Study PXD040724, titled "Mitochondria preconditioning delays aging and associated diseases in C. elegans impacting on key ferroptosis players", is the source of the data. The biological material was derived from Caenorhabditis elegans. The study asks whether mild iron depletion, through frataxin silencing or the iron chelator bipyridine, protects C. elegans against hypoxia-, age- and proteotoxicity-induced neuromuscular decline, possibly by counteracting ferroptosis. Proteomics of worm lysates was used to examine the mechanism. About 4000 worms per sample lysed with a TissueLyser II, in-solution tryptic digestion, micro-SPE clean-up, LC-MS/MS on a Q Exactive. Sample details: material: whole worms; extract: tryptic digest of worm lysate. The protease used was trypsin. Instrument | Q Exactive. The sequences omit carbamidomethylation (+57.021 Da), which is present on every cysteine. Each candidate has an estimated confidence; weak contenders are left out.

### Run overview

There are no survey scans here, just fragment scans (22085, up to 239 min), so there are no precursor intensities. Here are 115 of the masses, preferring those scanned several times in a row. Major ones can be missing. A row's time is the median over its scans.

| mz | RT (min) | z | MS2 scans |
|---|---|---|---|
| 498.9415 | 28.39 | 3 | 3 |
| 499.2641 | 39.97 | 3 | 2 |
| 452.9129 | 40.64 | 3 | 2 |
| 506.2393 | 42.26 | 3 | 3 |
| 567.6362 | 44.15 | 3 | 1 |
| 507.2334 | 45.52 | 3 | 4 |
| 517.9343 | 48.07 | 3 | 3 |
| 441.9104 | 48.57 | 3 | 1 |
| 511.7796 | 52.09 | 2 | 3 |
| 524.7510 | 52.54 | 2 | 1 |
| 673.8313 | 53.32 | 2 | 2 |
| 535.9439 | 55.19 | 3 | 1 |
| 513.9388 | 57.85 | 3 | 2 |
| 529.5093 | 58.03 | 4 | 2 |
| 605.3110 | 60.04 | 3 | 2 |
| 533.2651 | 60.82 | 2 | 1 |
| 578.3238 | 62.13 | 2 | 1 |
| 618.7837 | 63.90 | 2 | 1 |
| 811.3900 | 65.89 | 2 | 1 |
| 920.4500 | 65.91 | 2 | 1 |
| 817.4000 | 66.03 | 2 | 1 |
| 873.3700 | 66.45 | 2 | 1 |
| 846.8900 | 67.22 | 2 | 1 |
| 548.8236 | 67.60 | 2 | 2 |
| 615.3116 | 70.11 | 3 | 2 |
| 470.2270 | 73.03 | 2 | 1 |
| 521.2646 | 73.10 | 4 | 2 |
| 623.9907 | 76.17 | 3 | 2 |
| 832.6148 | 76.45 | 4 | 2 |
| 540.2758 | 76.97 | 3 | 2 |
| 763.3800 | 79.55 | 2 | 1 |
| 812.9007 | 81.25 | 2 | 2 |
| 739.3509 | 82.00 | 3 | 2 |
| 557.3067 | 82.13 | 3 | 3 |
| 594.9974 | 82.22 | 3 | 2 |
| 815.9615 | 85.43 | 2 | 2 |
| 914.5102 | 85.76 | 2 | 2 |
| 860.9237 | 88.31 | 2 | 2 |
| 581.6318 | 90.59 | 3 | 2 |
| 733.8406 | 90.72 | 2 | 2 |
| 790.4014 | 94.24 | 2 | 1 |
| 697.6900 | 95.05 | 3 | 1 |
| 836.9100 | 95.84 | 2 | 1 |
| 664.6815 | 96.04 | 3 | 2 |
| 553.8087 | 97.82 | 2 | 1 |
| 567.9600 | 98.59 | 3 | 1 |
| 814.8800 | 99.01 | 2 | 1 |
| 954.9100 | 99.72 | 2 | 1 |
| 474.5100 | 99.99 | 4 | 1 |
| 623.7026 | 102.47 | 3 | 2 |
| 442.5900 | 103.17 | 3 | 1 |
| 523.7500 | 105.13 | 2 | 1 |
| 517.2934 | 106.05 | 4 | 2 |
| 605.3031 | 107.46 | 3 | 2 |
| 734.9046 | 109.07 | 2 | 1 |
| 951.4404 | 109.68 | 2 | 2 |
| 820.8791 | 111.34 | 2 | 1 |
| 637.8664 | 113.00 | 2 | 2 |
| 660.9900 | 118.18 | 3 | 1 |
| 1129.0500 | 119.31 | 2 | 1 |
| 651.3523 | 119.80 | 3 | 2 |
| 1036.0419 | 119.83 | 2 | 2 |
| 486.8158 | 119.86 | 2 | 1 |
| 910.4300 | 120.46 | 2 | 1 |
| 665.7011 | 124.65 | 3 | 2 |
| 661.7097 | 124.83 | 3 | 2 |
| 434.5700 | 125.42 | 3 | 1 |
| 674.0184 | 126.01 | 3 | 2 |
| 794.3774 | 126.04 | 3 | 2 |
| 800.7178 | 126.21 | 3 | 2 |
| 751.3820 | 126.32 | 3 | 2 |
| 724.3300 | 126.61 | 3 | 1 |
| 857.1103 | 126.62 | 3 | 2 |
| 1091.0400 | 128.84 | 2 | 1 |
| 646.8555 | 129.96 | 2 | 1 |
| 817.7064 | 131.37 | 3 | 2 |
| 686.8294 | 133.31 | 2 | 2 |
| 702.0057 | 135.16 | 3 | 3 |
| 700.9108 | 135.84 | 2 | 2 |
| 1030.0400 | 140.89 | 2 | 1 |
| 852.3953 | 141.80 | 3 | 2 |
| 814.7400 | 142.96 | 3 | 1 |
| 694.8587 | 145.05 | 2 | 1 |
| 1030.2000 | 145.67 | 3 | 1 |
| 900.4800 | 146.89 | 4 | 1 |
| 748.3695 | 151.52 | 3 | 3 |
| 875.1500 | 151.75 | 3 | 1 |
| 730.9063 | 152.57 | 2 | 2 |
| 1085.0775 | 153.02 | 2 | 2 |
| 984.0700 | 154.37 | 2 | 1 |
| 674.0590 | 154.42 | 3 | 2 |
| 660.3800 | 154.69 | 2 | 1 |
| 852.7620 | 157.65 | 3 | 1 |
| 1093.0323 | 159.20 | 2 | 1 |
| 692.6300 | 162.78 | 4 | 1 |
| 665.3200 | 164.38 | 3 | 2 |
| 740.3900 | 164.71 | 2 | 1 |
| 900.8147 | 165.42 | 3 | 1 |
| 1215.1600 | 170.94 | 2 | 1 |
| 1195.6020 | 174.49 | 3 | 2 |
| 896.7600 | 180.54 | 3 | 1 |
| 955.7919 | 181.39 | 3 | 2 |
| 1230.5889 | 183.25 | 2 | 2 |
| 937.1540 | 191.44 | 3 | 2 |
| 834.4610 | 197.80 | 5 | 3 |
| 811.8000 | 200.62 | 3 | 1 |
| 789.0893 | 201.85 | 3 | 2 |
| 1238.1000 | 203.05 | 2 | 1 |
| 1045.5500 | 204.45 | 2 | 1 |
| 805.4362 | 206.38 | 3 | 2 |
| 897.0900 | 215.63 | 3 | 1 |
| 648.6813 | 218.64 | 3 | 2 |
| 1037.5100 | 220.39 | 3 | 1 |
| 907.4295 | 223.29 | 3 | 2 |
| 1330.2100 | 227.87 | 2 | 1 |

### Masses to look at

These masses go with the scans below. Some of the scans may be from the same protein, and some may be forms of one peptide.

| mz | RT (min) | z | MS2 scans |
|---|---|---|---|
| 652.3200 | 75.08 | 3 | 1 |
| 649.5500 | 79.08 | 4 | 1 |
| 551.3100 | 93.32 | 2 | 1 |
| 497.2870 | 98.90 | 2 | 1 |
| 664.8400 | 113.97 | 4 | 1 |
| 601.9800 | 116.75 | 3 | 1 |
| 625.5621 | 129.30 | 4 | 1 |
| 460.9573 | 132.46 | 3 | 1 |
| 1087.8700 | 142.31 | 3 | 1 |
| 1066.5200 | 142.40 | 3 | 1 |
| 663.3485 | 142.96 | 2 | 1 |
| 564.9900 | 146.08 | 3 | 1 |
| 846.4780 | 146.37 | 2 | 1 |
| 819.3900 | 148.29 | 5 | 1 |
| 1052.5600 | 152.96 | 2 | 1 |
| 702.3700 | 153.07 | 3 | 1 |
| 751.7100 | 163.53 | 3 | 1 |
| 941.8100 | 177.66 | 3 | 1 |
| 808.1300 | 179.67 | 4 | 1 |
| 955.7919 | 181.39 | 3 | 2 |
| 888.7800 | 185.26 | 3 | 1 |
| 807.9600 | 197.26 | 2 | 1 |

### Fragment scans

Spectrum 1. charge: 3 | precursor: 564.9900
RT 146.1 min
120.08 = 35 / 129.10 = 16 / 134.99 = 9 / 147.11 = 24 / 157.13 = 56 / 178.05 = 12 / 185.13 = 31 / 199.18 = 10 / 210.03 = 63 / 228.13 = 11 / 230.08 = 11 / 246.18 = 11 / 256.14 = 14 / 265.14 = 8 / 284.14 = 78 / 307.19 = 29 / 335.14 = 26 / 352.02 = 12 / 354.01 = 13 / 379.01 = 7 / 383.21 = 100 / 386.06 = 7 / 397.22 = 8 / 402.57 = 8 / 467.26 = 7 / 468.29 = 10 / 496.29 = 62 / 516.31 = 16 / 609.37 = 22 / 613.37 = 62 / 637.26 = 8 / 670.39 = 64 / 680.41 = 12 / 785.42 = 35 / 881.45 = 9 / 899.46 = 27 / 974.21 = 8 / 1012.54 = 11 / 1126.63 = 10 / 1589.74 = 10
Possible sequences:
* ALPWVLLNDGPGNVVK via the M+1 peak [0.99]
Peak labels:
- y1-H2O+, 129.10
- y1+, 147.11
- a2+, 157.13
- b2+, 185.13
- y2+, 246.18
- y6++, 307.19
- int. PWV, 383.21
- int. LPW, 397.22
- int. PGNVV, 467.26
- int. LPWV, 496.29
- y5+, 516.31
- int. PWVLL, 609.37
- y6+, 613.37
- y7+, 670.39
- b6+, 680.41
- y8+, 785.42
- y9-H2O+, 881.45
- y9+, 899.46
- y10+, 1012.54

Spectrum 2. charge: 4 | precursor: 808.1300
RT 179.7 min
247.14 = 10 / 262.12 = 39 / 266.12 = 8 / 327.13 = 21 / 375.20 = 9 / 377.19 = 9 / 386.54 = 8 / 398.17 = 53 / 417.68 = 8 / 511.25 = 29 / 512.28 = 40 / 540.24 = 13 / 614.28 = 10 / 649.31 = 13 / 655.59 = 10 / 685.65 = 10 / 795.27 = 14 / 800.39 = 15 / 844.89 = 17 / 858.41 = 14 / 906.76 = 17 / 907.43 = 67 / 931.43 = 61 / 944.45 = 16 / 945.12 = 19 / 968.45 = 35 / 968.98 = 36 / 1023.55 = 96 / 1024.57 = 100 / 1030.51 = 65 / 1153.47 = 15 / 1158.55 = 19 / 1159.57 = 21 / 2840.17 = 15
Possible sequences:
* DPNALFDFWMNRPESIHQVMFLYSDR via the M+1 peak [0.65]
* DPNALFDFWMN(deam)RPESIHQVMFLYSDR [0.20]
Deamidation and a 13C precursor both add about 1 Da.
Peak labels, taking the likeliest candidate:
- b3+, 327.13
- b4+, 398.17
- b5+, 511.25
- y4+, 540.24
- y6+, 800.39
- y21+++, 906.76
- y7+, 931.43
- y22+++, 944.45
- y8+, 1030.51
- y9+, 1158.55

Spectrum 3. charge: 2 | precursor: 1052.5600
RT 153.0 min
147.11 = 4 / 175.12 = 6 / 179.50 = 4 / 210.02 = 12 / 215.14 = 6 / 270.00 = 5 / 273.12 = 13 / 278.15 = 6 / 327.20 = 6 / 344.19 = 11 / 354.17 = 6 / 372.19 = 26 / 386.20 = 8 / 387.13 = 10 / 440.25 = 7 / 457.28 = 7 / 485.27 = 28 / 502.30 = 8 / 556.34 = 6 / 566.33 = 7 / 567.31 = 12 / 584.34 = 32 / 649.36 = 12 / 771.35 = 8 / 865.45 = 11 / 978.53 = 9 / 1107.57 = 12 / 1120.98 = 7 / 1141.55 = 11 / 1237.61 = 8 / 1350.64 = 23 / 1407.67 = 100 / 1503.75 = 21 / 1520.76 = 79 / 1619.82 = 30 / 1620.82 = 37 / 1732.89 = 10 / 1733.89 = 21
Possible sequences:
* GTNVLVIGNEELTDFEVVR [0.90]
Peak labels:
- y1+, 175.12
- int. LT, 215.14
- b3+, 273.12
- int. NVL, 327.20
- a4+, 344.19
- b4-H2O+, 354.17
- b4+, 372.19
- a5+, 457.28
- b5+, 485.27
- y4+, 502.30
- b6-H2O+, 566.33
- b6-NH3+, 567.31
- b6+, 584.34
- y5+, 649.36
- y7+, 865.45
- y8+, 978.53
- y9+, 1107.57
- y11+, 1350.64
- y12+, 1407.67
- y13-NH3+, 1503.75
- y13+, 1520.76
- y14+, 1619.82
- y14+ 13C, 1620.82
- y15+, 1732.89

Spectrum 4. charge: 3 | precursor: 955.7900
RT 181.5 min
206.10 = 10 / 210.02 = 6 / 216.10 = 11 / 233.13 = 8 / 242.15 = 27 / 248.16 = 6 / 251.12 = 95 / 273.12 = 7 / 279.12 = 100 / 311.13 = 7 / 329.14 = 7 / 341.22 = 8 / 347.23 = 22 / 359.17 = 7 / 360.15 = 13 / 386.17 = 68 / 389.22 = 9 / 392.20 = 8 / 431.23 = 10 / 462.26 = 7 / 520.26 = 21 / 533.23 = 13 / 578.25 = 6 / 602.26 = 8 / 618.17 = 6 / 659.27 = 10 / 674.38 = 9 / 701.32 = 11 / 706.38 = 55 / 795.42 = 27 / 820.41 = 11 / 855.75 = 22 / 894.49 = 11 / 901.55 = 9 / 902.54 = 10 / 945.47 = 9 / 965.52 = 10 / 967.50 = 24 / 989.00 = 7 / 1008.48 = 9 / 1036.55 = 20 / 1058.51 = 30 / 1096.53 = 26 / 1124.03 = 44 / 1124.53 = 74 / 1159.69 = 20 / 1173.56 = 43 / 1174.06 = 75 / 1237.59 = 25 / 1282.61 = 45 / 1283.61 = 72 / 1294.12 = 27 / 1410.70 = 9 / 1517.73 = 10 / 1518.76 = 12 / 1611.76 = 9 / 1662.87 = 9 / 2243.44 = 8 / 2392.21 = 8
Possible sequences:
* MFIQVMTFEQAEKWEFNPFDVTK [0.99]
Peak labels:
- int. IQ, 242.15
- y2+, 248.16
- a2+, 251.12
- b2+, 279.12
- int. EQA-H2O, 311.13
- int. EQA, 329.14
- int. IQV, 341.22
- y3+, 347.23
- int. QVM, 359.17
- int. PFD, 360.15
- b3+, 392.20
- y4+, 462.26
- b4+, 520.26
- y6+, 706.38
- y7+, 820.41
- y8+, 967.50
- y17++, 1058.51
- y9+, 1096.53
- y18++, 1124.03
- y18++ 13C, 1124.53
- y19++, 1173.56
- y19++ 13C, 1174.06
- y20++, 1237.59
- y10+, 1282.61
- y21++, 1294.12
- y11+, 1410.70

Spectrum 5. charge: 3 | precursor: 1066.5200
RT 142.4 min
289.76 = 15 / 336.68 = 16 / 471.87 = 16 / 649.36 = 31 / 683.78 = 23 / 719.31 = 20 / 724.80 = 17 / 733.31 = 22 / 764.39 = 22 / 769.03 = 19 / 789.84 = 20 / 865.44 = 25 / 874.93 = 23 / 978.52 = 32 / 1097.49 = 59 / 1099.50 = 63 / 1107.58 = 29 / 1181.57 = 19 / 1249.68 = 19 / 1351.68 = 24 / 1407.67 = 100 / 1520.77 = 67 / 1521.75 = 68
Against scan 3, the neutral mass is about 1093.43 Da heavier. The peaks in common include scan 3's y5+, y7+, y8+, y9+, y12+ and y13+.
Possible sequences:
* YSEAEDENRGTNVLVIGNEELTDFEVVR [0.90]
Peak labels:
- y5+, 649.36
- b12++, 683.78
- b13-NH3++, 724.80
- b13++, 733.31
- y6+, 764.39
- b14++, 789.84
- y7+, 865.44
- y8+, 978.52
- y9+, 1107.58
- y12+, 1407.67
- y13+, 1520.77

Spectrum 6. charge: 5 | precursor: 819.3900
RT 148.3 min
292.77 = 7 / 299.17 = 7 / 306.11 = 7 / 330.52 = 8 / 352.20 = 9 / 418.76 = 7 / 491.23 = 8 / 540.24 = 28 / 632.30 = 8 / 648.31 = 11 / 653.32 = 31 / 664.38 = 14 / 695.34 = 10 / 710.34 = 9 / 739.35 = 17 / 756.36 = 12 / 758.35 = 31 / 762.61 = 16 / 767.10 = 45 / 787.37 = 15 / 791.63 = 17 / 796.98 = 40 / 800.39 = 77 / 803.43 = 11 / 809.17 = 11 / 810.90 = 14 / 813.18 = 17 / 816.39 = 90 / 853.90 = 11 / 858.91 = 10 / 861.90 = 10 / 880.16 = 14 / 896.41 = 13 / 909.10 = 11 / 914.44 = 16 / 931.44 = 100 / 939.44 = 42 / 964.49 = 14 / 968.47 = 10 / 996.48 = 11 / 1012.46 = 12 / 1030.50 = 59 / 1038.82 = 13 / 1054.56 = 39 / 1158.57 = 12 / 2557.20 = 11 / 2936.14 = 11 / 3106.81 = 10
Possible sequences:
* NPQTHMRDPNALFDFWMNRPESIHQVMFLYSDR [0.90]
Peak labels:
- int. NAL, 299.17
- y4+, 540.24
- y10++, 648.31
- y5+, 653.32
- y12-H2O++, 739.35
- y6+, 800.39
- y7+, 931.44
- y16++, 996.48
- y8+, 1030.50
- y9+, 1158.57

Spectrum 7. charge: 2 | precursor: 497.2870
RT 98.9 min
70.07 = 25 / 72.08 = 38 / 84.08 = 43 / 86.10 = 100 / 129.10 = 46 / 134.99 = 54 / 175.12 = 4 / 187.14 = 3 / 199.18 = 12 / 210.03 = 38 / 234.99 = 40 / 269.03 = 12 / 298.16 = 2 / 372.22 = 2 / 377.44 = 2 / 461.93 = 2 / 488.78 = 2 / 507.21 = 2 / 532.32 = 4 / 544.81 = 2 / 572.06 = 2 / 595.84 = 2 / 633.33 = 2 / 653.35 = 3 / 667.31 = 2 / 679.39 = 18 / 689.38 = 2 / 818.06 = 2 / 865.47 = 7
Possible sequences:
* KWFFLPR [0.99]
Peak labels:
- immonium P, 70.07
- immonium K-NH3, 84.08
- immonium L/I, 86.10
- y1+, 175.12
- b2-NH3+, 298.16
- precursor-NH3++, 488.78
- y4+, 532.32
- y5+, 679.39
- y6+, 865.47

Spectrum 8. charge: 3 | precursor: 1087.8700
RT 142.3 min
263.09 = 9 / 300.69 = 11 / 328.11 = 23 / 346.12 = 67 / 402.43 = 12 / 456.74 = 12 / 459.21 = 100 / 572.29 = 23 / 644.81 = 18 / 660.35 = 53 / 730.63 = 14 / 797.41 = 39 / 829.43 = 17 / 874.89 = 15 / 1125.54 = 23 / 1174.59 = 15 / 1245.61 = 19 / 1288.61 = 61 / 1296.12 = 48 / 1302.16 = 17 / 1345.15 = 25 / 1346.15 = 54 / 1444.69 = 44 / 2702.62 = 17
Possible sequences:
* DTELIVGGLGKEWTTTDGVYVNDHPMWVK via the M+1 peak [0.90]
Peak labels:
- b3-H2O+, 328.11
- b3+, 346.12
- b4+, 459.21
- b5+, 572.29
- y10++, 644.81
- y5+, 660.35
- y6+, 797.41
- y9+, 1125.54
- y10+, 1288.61
- y24++, 1345.15
- y12+, 1444.69

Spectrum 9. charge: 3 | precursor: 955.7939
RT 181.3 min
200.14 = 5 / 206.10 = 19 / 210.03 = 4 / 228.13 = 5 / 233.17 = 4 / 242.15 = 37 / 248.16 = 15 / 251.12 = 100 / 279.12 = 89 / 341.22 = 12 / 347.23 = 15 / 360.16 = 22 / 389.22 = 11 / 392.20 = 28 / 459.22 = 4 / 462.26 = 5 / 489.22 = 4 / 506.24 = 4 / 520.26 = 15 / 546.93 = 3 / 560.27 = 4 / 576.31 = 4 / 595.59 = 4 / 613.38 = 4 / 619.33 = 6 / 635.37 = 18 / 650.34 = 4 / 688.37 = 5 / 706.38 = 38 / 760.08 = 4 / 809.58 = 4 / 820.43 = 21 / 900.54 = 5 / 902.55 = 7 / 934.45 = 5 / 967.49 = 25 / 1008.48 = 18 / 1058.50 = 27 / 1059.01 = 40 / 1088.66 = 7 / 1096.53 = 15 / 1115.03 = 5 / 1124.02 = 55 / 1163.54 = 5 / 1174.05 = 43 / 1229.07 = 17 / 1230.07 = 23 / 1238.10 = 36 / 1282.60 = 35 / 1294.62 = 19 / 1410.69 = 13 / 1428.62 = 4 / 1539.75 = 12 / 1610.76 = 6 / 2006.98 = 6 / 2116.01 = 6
The same precursor as scan 4 and at about the same time. The peaks in common include scan 4's y6+, y7+, y8+, y9+, y10+, y11+, y17++ and y18++.
Possible sequences:
* MFIQVMTFEQAEKWEFNPFDVTK [0.99]
Peak labels:
- int. QV-CO, 200.14
- int. QV, 228.13
- int. IQ, 242.15
- y2+, 248.16
- a2+, 251.12
- b2+, 279.12
- int. IQV, 341.22
- y3+, 347.23
- int. PFD, 360.16
- int. FIQ, 389.22
- b3+, 392.20
- y4+, 462.26
- b4+, 520.26
- int. PFDVT, 560.27
- b5+, 619.33
- y6-H2O+, 688.37
- y6+, 706.38
- y7+, 820.43
- y15++, 934.45
- y8+, 967.49
- y17++, 1058.50
- y17++ 13C, 1059.01
- y9+, 1096.53
- y18-H2O++, 1115.03
- y18++, 1124.02
- y20-NH3++, 1229.07
- y10+, 1282.60
- y11+, 1410.69
- y12+, 1539.75
- y13+, 1610.76
- y17+, 2116.01

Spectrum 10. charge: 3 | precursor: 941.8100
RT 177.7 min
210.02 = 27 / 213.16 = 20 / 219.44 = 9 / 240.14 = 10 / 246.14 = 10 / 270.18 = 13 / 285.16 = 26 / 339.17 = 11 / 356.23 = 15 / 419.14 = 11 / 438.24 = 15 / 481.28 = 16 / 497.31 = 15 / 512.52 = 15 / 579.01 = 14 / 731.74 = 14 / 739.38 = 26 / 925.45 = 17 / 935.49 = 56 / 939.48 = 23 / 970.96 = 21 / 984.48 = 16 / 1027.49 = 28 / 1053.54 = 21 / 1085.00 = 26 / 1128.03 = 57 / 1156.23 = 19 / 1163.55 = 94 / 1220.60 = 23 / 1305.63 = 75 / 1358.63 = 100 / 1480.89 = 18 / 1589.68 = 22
Possible sequences:
* LVGNLASDLGGCLEEIQNGMVKEFTK via the M+1 peak [0.60]
Peak labels:
- b2+, 213.16
- b3+, 270.18
- int. GNL, 285.16
- b5+, 497.31
- y8+, 939.48
- y9+, 1053.54
- y20++, 1128.03
- y21++, 1163.55
- y24++, 1305.63

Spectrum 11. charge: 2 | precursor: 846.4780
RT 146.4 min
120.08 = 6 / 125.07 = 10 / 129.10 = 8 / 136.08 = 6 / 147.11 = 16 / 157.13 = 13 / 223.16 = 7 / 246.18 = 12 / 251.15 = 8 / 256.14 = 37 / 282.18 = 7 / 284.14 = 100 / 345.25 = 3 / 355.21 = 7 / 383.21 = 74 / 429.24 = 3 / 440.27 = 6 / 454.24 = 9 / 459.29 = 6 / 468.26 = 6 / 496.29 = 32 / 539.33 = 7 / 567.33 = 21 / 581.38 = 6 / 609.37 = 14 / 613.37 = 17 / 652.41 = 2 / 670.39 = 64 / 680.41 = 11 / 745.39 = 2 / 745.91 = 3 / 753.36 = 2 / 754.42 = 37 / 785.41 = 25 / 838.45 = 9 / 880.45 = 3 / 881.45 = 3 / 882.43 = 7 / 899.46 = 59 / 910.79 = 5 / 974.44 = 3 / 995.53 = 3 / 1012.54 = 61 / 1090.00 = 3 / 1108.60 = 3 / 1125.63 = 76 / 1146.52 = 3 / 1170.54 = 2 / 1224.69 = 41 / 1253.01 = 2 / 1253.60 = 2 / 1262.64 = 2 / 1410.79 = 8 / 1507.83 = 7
Possible sequences:
* ALPWVLLNDGPGNVVK [0.99]
Peak labels:
- y1-H2O+, 129.10
- y1+, 147.11
- a2+, 157.13
- y2+, 246.18
- int. PW-CO, 256.14
- b3+, 282.18
- int. PW, 284.14
- y3+, 345.25
- int. PWV, 383.21
- a4+, 440.27
- y4+, 459.29
- b4+, 468.26
- int. LPWV, 496.29
- a5+, 539.33
- b5+, 567.33
- int. PWVLL, 609.37
- y6+, 613.37
- a6+, 652.41
- y7+, 670.39
- b6+, 680.41
- y14-NH3++, 745.91
- y14++, 754.42
- y8+, 785.41
- y9-H2O+, 881.45
- y9-NH3+, 882.43
- y9+, 899.46
- y10+, 1012.54
- y11-NH3+, 1108.60
- y11+, 1125.63
- y12+, 1224.69
- y13+, 1410.79
- y14+, 1507.83

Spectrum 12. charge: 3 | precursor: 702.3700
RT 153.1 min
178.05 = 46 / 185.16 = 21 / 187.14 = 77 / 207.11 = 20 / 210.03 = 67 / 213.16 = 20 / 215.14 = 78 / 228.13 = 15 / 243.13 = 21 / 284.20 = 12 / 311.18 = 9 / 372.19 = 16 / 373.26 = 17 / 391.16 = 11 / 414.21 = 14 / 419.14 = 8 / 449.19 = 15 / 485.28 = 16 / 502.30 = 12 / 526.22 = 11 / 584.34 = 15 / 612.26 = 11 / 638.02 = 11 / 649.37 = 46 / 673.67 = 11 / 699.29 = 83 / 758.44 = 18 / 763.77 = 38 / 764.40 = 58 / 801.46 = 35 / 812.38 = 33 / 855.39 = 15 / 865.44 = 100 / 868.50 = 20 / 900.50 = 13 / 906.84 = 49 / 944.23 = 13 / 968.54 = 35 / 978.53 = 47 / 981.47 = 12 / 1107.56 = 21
Possible sequences:
* GTNVLVIGNEELTDFEVVR via the M+1 peak [0.95]
Peak labels:
- b4+, 372.19
- y3+, 373.26
- b5+, 485.28
- y4+, 502.30
- b6+, 584.34
- y5+, 649.37
- y6+, 764.40
- y7+, 865.44
- b9+, 868.50
- y8+, 978.53
- y9+, 1107.56

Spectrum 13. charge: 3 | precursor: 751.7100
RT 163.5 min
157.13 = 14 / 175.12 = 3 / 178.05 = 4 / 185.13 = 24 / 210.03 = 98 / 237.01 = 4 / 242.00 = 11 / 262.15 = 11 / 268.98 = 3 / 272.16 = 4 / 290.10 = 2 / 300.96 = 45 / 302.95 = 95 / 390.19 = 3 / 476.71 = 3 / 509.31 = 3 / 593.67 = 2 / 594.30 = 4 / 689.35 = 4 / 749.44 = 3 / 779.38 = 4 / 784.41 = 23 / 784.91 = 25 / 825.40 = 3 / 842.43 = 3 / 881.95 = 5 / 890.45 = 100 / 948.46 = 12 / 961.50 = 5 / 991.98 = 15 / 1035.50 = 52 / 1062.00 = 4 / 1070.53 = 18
Possible sequences:
* LASSDPDYAIRDLFNAIESR [0.90]
Peak labels:
- a2+, 157.13
- y1+, 175.12
- b2+, 185.13
- y2+, 262.15
- b3+, 272.16
- y6+, 689.35
- y13++, 784.41
- y13++ 13C, 784.91
- y15-NH3++, 881.95
- y15++, 890.45
- y19-NH3++, 1062.00
- y19++, 1070.53

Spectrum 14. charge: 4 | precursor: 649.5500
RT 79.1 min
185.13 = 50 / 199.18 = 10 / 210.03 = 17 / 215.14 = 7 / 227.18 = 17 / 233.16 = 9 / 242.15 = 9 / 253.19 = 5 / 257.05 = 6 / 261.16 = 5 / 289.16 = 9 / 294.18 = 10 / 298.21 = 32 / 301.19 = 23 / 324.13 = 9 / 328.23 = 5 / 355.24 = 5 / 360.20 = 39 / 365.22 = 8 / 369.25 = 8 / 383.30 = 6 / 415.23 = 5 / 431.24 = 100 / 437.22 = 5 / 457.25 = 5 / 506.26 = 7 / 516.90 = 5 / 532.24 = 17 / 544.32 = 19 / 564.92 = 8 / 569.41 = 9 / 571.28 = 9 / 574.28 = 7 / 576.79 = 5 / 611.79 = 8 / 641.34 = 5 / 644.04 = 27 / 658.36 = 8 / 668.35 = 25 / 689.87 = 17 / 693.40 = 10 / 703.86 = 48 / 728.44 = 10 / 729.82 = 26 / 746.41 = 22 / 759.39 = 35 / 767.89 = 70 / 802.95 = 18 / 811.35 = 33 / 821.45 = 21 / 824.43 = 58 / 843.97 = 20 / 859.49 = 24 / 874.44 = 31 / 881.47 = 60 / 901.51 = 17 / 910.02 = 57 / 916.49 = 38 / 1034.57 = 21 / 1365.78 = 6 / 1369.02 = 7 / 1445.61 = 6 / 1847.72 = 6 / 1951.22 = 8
Possible sequences:
* HADIHFDKDSEYYVDTNIAAGGR via the M+1 peak [0.99]
Peak labels:
- y3+, 289.16
- b3+, 324.13
- y4+, 360.20
- y5+, 431.24
- b4+, 437.22
- y6+, 544.32
- b5+, 574.28
- y7-NH3+, 641.34
- y7+, 658.36
- b12++, 729.82
- b13++, 811.35
- y9+, 874.44

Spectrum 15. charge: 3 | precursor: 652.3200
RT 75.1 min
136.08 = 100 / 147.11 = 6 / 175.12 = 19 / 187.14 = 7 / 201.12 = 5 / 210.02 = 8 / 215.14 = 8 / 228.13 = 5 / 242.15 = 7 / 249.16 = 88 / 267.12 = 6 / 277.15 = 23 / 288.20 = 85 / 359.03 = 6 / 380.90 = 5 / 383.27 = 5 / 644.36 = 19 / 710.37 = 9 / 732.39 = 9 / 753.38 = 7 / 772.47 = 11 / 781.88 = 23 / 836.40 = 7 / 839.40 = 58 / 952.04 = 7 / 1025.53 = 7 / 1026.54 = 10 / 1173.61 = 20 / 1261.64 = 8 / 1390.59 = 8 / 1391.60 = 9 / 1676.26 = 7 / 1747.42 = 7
Possible sequences:
* YLDGSSATEEEKQLDIR via the M+1 peak [0.90]
Peak labels:
- immonium Y, 136.08
- y1+, 175.12
- int. QL, 242.15
- a2+, 249.16
- b2+, 277.15
- y2+, 288.20
- y13++, 753.38
- y6+, 772.47
- y14++, 781.88
- y15++, 839.40

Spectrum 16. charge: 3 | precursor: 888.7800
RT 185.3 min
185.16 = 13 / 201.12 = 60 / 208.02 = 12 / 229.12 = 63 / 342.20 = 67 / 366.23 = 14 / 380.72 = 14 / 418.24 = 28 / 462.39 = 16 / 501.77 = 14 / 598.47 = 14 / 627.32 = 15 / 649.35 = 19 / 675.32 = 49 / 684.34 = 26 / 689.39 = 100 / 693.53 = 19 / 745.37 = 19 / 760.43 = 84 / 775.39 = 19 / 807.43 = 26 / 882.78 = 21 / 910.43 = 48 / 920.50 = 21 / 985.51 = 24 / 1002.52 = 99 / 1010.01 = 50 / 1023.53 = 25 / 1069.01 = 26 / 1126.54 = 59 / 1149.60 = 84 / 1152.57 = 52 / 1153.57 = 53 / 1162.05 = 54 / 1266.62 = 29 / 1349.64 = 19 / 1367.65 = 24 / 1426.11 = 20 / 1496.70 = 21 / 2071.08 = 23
Possible sequences:
* DLLATMHQIENTFFNQASAIKDR via the M+1 peak [0.99]
Peak labels:
- a2+, 201.12
- b2+, 229.12
- b3+, 342.20
- y7++, 380.72
- y3+, 418.24
- y9++, 501.77
- b6-H2O+, 627.32
- b12-H2O++, 675.32
- b12++, 684.34
- y6+, 689.39
- y7+, 760.43
- precursor-NH3+++, 882.78
- b8+, 910.43
- y9-NH3+, 985.51
- y9+, 1002.52
- y17++, 1010.01
- b9+, 1023.53
- y10+, 1149.60
- b10+, 1152.57
- b10+ 13C, 1153.57
- b11+, 1266.62
- b12-H2O+, 1349.64
- b12+, 1367.65
- b13-H2O+, 1496.70

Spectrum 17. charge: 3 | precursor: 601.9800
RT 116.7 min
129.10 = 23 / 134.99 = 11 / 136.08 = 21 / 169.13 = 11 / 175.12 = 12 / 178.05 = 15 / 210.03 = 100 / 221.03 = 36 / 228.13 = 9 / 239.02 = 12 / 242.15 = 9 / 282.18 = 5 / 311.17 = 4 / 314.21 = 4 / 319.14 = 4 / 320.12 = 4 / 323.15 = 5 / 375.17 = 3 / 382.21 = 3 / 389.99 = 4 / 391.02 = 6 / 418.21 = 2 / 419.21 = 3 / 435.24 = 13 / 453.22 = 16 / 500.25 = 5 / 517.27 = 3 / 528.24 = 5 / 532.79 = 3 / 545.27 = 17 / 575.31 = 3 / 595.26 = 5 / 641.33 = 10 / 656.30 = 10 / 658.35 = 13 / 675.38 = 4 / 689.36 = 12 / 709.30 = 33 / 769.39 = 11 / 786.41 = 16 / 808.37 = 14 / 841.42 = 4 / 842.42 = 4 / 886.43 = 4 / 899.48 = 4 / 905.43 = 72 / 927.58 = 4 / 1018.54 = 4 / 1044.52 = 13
Possible sequences:
* LGPNYIQLPVNCPYR [0.85]
* LGPNYLQIPVNCPYR [0.10]
The I/L forms fit the peaks equally well.
Peak labels, taking the likeliest candidate:
- immonium Y, 136.08
- y1+, 175.12
- int. IQ, 242.15
- int. PVN, 311.17
- int. PNY, 375.17
- b4+, 382.21
- y3-NH3+, 418.21
- y3+, 435.24
- y7++, 453.22
- a5+, 517.27
- b5-NH3+, 528.24
- b5+, 545.27
- y4+, 595.26
- b6-NH3+, 641.33
- b6+, 658.35
- y5+, 709.30
- b7-NH3+, 769.39
- b7+, 786.41
- y6+, 808.37
- b8+, 899.48
- y7+, 905.43

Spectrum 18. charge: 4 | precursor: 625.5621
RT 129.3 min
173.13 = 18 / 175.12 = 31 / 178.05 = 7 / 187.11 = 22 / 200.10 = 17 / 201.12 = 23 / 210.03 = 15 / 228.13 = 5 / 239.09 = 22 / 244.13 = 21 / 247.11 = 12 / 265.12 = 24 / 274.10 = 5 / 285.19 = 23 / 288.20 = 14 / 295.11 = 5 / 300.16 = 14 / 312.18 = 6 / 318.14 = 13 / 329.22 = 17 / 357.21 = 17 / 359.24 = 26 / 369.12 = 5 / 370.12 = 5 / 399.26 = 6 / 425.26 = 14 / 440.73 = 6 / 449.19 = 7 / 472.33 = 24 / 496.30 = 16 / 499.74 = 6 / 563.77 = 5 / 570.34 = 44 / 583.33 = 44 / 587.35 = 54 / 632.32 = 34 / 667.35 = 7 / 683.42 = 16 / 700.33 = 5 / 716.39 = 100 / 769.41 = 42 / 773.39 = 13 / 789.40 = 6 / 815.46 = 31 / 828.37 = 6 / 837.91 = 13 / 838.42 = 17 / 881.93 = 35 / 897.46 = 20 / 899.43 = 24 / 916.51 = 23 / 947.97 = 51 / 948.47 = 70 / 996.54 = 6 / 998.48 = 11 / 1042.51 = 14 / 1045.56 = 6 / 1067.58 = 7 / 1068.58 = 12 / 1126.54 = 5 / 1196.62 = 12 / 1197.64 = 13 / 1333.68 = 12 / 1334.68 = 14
Possible sequences:
* AAGIEYPGYMIHEAVQWSAIHR [0.99]
Peak labels:
- y1+, 175.12
- b3+, 200.10
- int. GIE, 300.16
- y2+, 312.18
- int. YPG, 318.14
- y3+, 425.26
- y7-NH3++, 440.73
- int. PGYM, 449.19
- y4+, 496.30
- y5+, 583.33
- y16+++, 632.32
- y11++, 667.35
- y6+, 769.41
- y13++, 789.40
- y7+, 897.46
- y16++, 947.97
- y16++ 13C, 948.47
- y8+, 996.54
- y9+, 1067.58
- y10+, 1196.62
- y11+, 1333.68
- y11+ 13C, 1334.68
Likely also present: SVGIISDGTETVEDIAIR (3+, m/z 625.66): b2+ 187.11, b3+ 244.13, y2+ 288.20, b4+ 357.21, y3+ 359.24, y4+ 472.33, y5+ 587.35, y6+ 716.39, y7+ 815.46, y8+ 916.51

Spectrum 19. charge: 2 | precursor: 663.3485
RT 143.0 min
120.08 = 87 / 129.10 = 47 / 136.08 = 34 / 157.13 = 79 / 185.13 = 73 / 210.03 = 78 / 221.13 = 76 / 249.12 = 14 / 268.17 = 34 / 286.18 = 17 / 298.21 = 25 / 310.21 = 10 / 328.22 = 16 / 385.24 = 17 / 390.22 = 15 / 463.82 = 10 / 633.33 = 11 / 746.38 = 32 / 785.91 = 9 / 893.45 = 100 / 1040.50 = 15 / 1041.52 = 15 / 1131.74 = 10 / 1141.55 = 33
Possible sequences:
* LATFFENLGWK [0.99]
Peak labels:
- immonium F, 120.08
- y1-H2O+, 129.10
- a2+, 157.13
- b2+, 185.13
- int. TF-CO, 221.13
- int. TF, 249.12
- b3-H2O+, 268.17
- b3+, 286.18
- y3+, 390.22
- y6+, 746.38
- y7+, 893.45
- y8+, 1040.50
- y9+, 1141.55

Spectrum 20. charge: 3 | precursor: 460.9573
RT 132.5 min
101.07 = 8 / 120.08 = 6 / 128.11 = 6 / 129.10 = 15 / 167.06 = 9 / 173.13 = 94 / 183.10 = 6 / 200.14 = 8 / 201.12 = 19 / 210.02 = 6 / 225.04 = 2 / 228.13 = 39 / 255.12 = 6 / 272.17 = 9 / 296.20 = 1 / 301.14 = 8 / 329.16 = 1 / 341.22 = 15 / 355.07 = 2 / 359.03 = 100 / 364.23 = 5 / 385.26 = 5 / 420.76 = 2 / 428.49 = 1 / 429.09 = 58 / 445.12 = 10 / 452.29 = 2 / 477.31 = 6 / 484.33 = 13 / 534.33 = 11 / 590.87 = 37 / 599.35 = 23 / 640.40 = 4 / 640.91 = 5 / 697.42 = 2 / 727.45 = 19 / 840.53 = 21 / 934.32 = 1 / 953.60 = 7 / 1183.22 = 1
Possible sequences:
* TVLNILKDVLPR [0.99]
Peak labels:
- a2+, 173.13
- int. LN-CO, 200.14
- b2+, 201.12
- int. LN, 228.13
- y2+, 272.17
- b3-H2O+, 296.20
- int. LNI, 341.22
- y6++, 364.23
- y3+, 385.26
- y7++, 420.76
- y8++, 477.31
- y4+, 484.33
- y9++, 534.33
- y10++, 590.87
- y5+, 599.35
- y11++, 640.40
- y11++ 13C, 640.91
- y6+, 727.45
- y7+, 840.53
- y8+, 953.60

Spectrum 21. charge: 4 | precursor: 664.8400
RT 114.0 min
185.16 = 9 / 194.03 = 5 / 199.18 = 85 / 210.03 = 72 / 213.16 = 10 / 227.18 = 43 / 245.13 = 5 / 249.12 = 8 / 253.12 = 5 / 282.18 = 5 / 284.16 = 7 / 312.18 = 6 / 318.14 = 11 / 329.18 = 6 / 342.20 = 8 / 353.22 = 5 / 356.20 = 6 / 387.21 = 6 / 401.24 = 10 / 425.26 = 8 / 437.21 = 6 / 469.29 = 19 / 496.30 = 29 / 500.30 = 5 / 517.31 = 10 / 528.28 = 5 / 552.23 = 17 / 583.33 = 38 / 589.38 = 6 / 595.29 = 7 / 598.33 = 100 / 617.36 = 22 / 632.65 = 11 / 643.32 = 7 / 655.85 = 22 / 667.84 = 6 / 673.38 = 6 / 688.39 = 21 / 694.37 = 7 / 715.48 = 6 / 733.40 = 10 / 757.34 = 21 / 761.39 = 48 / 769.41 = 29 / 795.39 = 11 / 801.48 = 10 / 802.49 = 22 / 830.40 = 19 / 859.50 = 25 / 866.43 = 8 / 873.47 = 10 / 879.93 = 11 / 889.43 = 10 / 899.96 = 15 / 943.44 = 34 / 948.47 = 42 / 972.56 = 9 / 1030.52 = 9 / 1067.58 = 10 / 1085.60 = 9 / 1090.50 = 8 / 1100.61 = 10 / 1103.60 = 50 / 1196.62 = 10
Possible sequences:
* RAAGIEYPGYMIHEAVQWSAIHR via the M+1 peak [0.99]
Peak labels:
- y2+, 312.18
- int. YPG, 318.14
- b4+, 356.20
- y3+, 425.26
- int. HEAV, 437.21
- b5+, 469.29
- y4+, 496.30
- y5+, 583.33
- b6+, 598.33
- a7+, 733.40
- b7+, 761.39
- y6+, 769.41
- b15++, 830.40
- b16++, 879.93
- y9+, 1067.58
- y10+, 1196.62

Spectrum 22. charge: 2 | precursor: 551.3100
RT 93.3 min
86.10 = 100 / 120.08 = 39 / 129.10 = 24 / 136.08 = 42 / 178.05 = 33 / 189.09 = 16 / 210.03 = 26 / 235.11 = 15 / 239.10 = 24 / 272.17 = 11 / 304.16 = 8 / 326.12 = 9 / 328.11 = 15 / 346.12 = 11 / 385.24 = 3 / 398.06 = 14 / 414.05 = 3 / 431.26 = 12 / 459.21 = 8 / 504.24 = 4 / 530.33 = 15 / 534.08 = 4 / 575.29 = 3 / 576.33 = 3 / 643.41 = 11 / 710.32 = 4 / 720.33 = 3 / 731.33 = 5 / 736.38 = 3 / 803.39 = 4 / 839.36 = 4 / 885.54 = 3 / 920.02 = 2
Possible sequences:
* DTELIVGGLGK [0.99]
Peak labels:
- immonium L/I, 86.10
- y1-H2O+, 129.10
- a2+, 189.09
- b3-H2O+, 328.11
- b3+, 346.12
- y5+, 431.26
- b4+, 459.21
- y6+, 530.33
- y7+, 643.41
- y9+, 885.54

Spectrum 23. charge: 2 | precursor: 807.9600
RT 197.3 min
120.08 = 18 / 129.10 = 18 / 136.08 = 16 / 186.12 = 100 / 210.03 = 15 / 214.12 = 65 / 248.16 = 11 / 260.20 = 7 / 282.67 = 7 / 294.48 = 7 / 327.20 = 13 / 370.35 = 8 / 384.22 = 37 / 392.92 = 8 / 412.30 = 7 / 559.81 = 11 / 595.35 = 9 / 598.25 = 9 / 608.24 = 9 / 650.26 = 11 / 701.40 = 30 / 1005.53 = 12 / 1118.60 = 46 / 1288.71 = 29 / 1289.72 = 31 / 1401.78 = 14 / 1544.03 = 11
Possible sequences:
* NVLGIIEEVMKELK [0.90]
Peak labels:
- y1-H2O+, 129.10
- a2+, 186.12
- b2+, 214.12
- y2+, 260.20
- b3+, 327.20
- b4+, 384.22
- y9++, 559.81
- y12++, 701.40
- y8+, 1005.53
- y9+, 1118.60
- y11+, 1288.71
- y11+ 13C, 1289.72
- y12+, 1401.78

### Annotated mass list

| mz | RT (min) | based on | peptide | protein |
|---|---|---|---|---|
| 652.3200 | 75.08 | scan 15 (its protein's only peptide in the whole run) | YLDGSSATEEEKQLDIR via the M+1 peak | Protein NATD1 (G5EE42) (rests on one peptide) |
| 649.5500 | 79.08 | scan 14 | HADIHFDKDSEYYVDTNIAAGGR via the M+1 peak | apy-1 |
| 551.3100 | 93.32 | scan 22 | DTELIVGGLGK | apy-1 |
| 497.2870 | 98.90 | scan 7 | KWFFLPR | apy-1 |
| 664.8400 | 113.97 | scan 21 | RAAGIEYPGYMIHEAVQWSAIHR via the M+1 peak | apy-1 |
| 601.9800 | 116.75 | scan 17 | LGPNYIQLPVNCPYR | ctl-1 (or a close relative) |
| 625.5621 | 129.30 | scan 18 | AAGIEYPGYMIHEAVQWSAIHR | apy-1 |
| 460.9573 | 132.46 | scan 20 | TVLNILKDVLPR | hrpk-1 |
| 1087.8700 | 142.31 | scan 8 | DTELIVGGLGKEWTTTDGVYVNDHPMWVK via the M+1 peak | apy-1 |
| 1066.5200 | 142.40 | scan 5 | YSEAEDENRGTNVLVIGNEELTDFEVVR | apy-1 |
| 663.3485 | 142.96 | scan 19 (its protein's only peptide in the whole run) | LATFFENLGWK | unc-132 (rests on one peptide) |
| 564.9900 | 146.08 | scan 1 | ALPWVLLNDGPGNVVK via the M+1 peak | apy-1 |
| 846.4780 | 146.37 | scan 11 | ALPWVLLNDGPGNVVK | apy-1 |
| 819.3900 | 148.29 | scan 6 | NPQTHMRDPNALFDFWMNRPESIHQVMFLYSDR | ctl-1 |
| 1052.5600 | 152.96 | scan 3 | GTNVLVIGNEELTDFEVVR | apy-1 |
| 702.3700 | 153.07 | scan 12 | GTNVLVIGNEELTDFEVVR via the M+1 peak | apy-1 |
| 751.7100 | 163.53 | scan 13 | LASSDPDYAIRDLFNAIESR | ctl-1 |
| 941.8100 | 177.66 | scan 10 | LVGNLASDLGGCLEEIQNGMVKEFTK via the M+1 peak (uncertain) | ctl-1, if the peptide is right |
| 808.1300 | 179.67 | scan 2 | DPNALFDFWMNRPESIHQVMFLYSDR via the M+1 peak (uncertain) | ctl-1 |
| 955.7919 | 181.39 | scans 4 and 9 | MFIQVMTFEQAEKWEFNPFDVTK | ctl-1 (or a close relative) |
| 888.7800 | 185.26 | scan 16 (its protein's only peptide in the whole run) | DLLATMHQIENTFFNQASAIKDR via the M+1 peak | unc-132 (rests on one peptide) |
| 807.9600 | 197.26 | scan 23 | NVLGIIEEVMKELK | hrpk-1 |

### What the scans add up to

- Scans 1, 3, 5, 7, 8, 11, 12, 14, 18, 21 and 22: 9 peptides of Apyrase apy-1 (apy-1, Q19202). These scans cover residues 92-114, 146-161, 172-200, 222-251 and 258-285 of its 355 residues.
- Scans 2, 4, 6, 9, 13 and 17: 5 peptides of Catalase-2 (ctl-1, O61235). These scans cover residues 167-199, 249-268, 275-297 and 362-376 of its 497 residues. 2 of the peptides could also come from a close relative. Scan 10 may belong here too.
- Scans 16 and 19: 2 peptides of NadR/Ttd14 AAA domain-containing protein (unc-132, O01619). These scans cover residues 125-135 and 167-189 of its 501 residues.
- Scans 20 and 23: 2 peptides of Heterogeneous nuclear ribonucleoprotein K homolog (hrpk-1, P91277). These scans cover residues 103-114 and 181-194 of its 397 residues.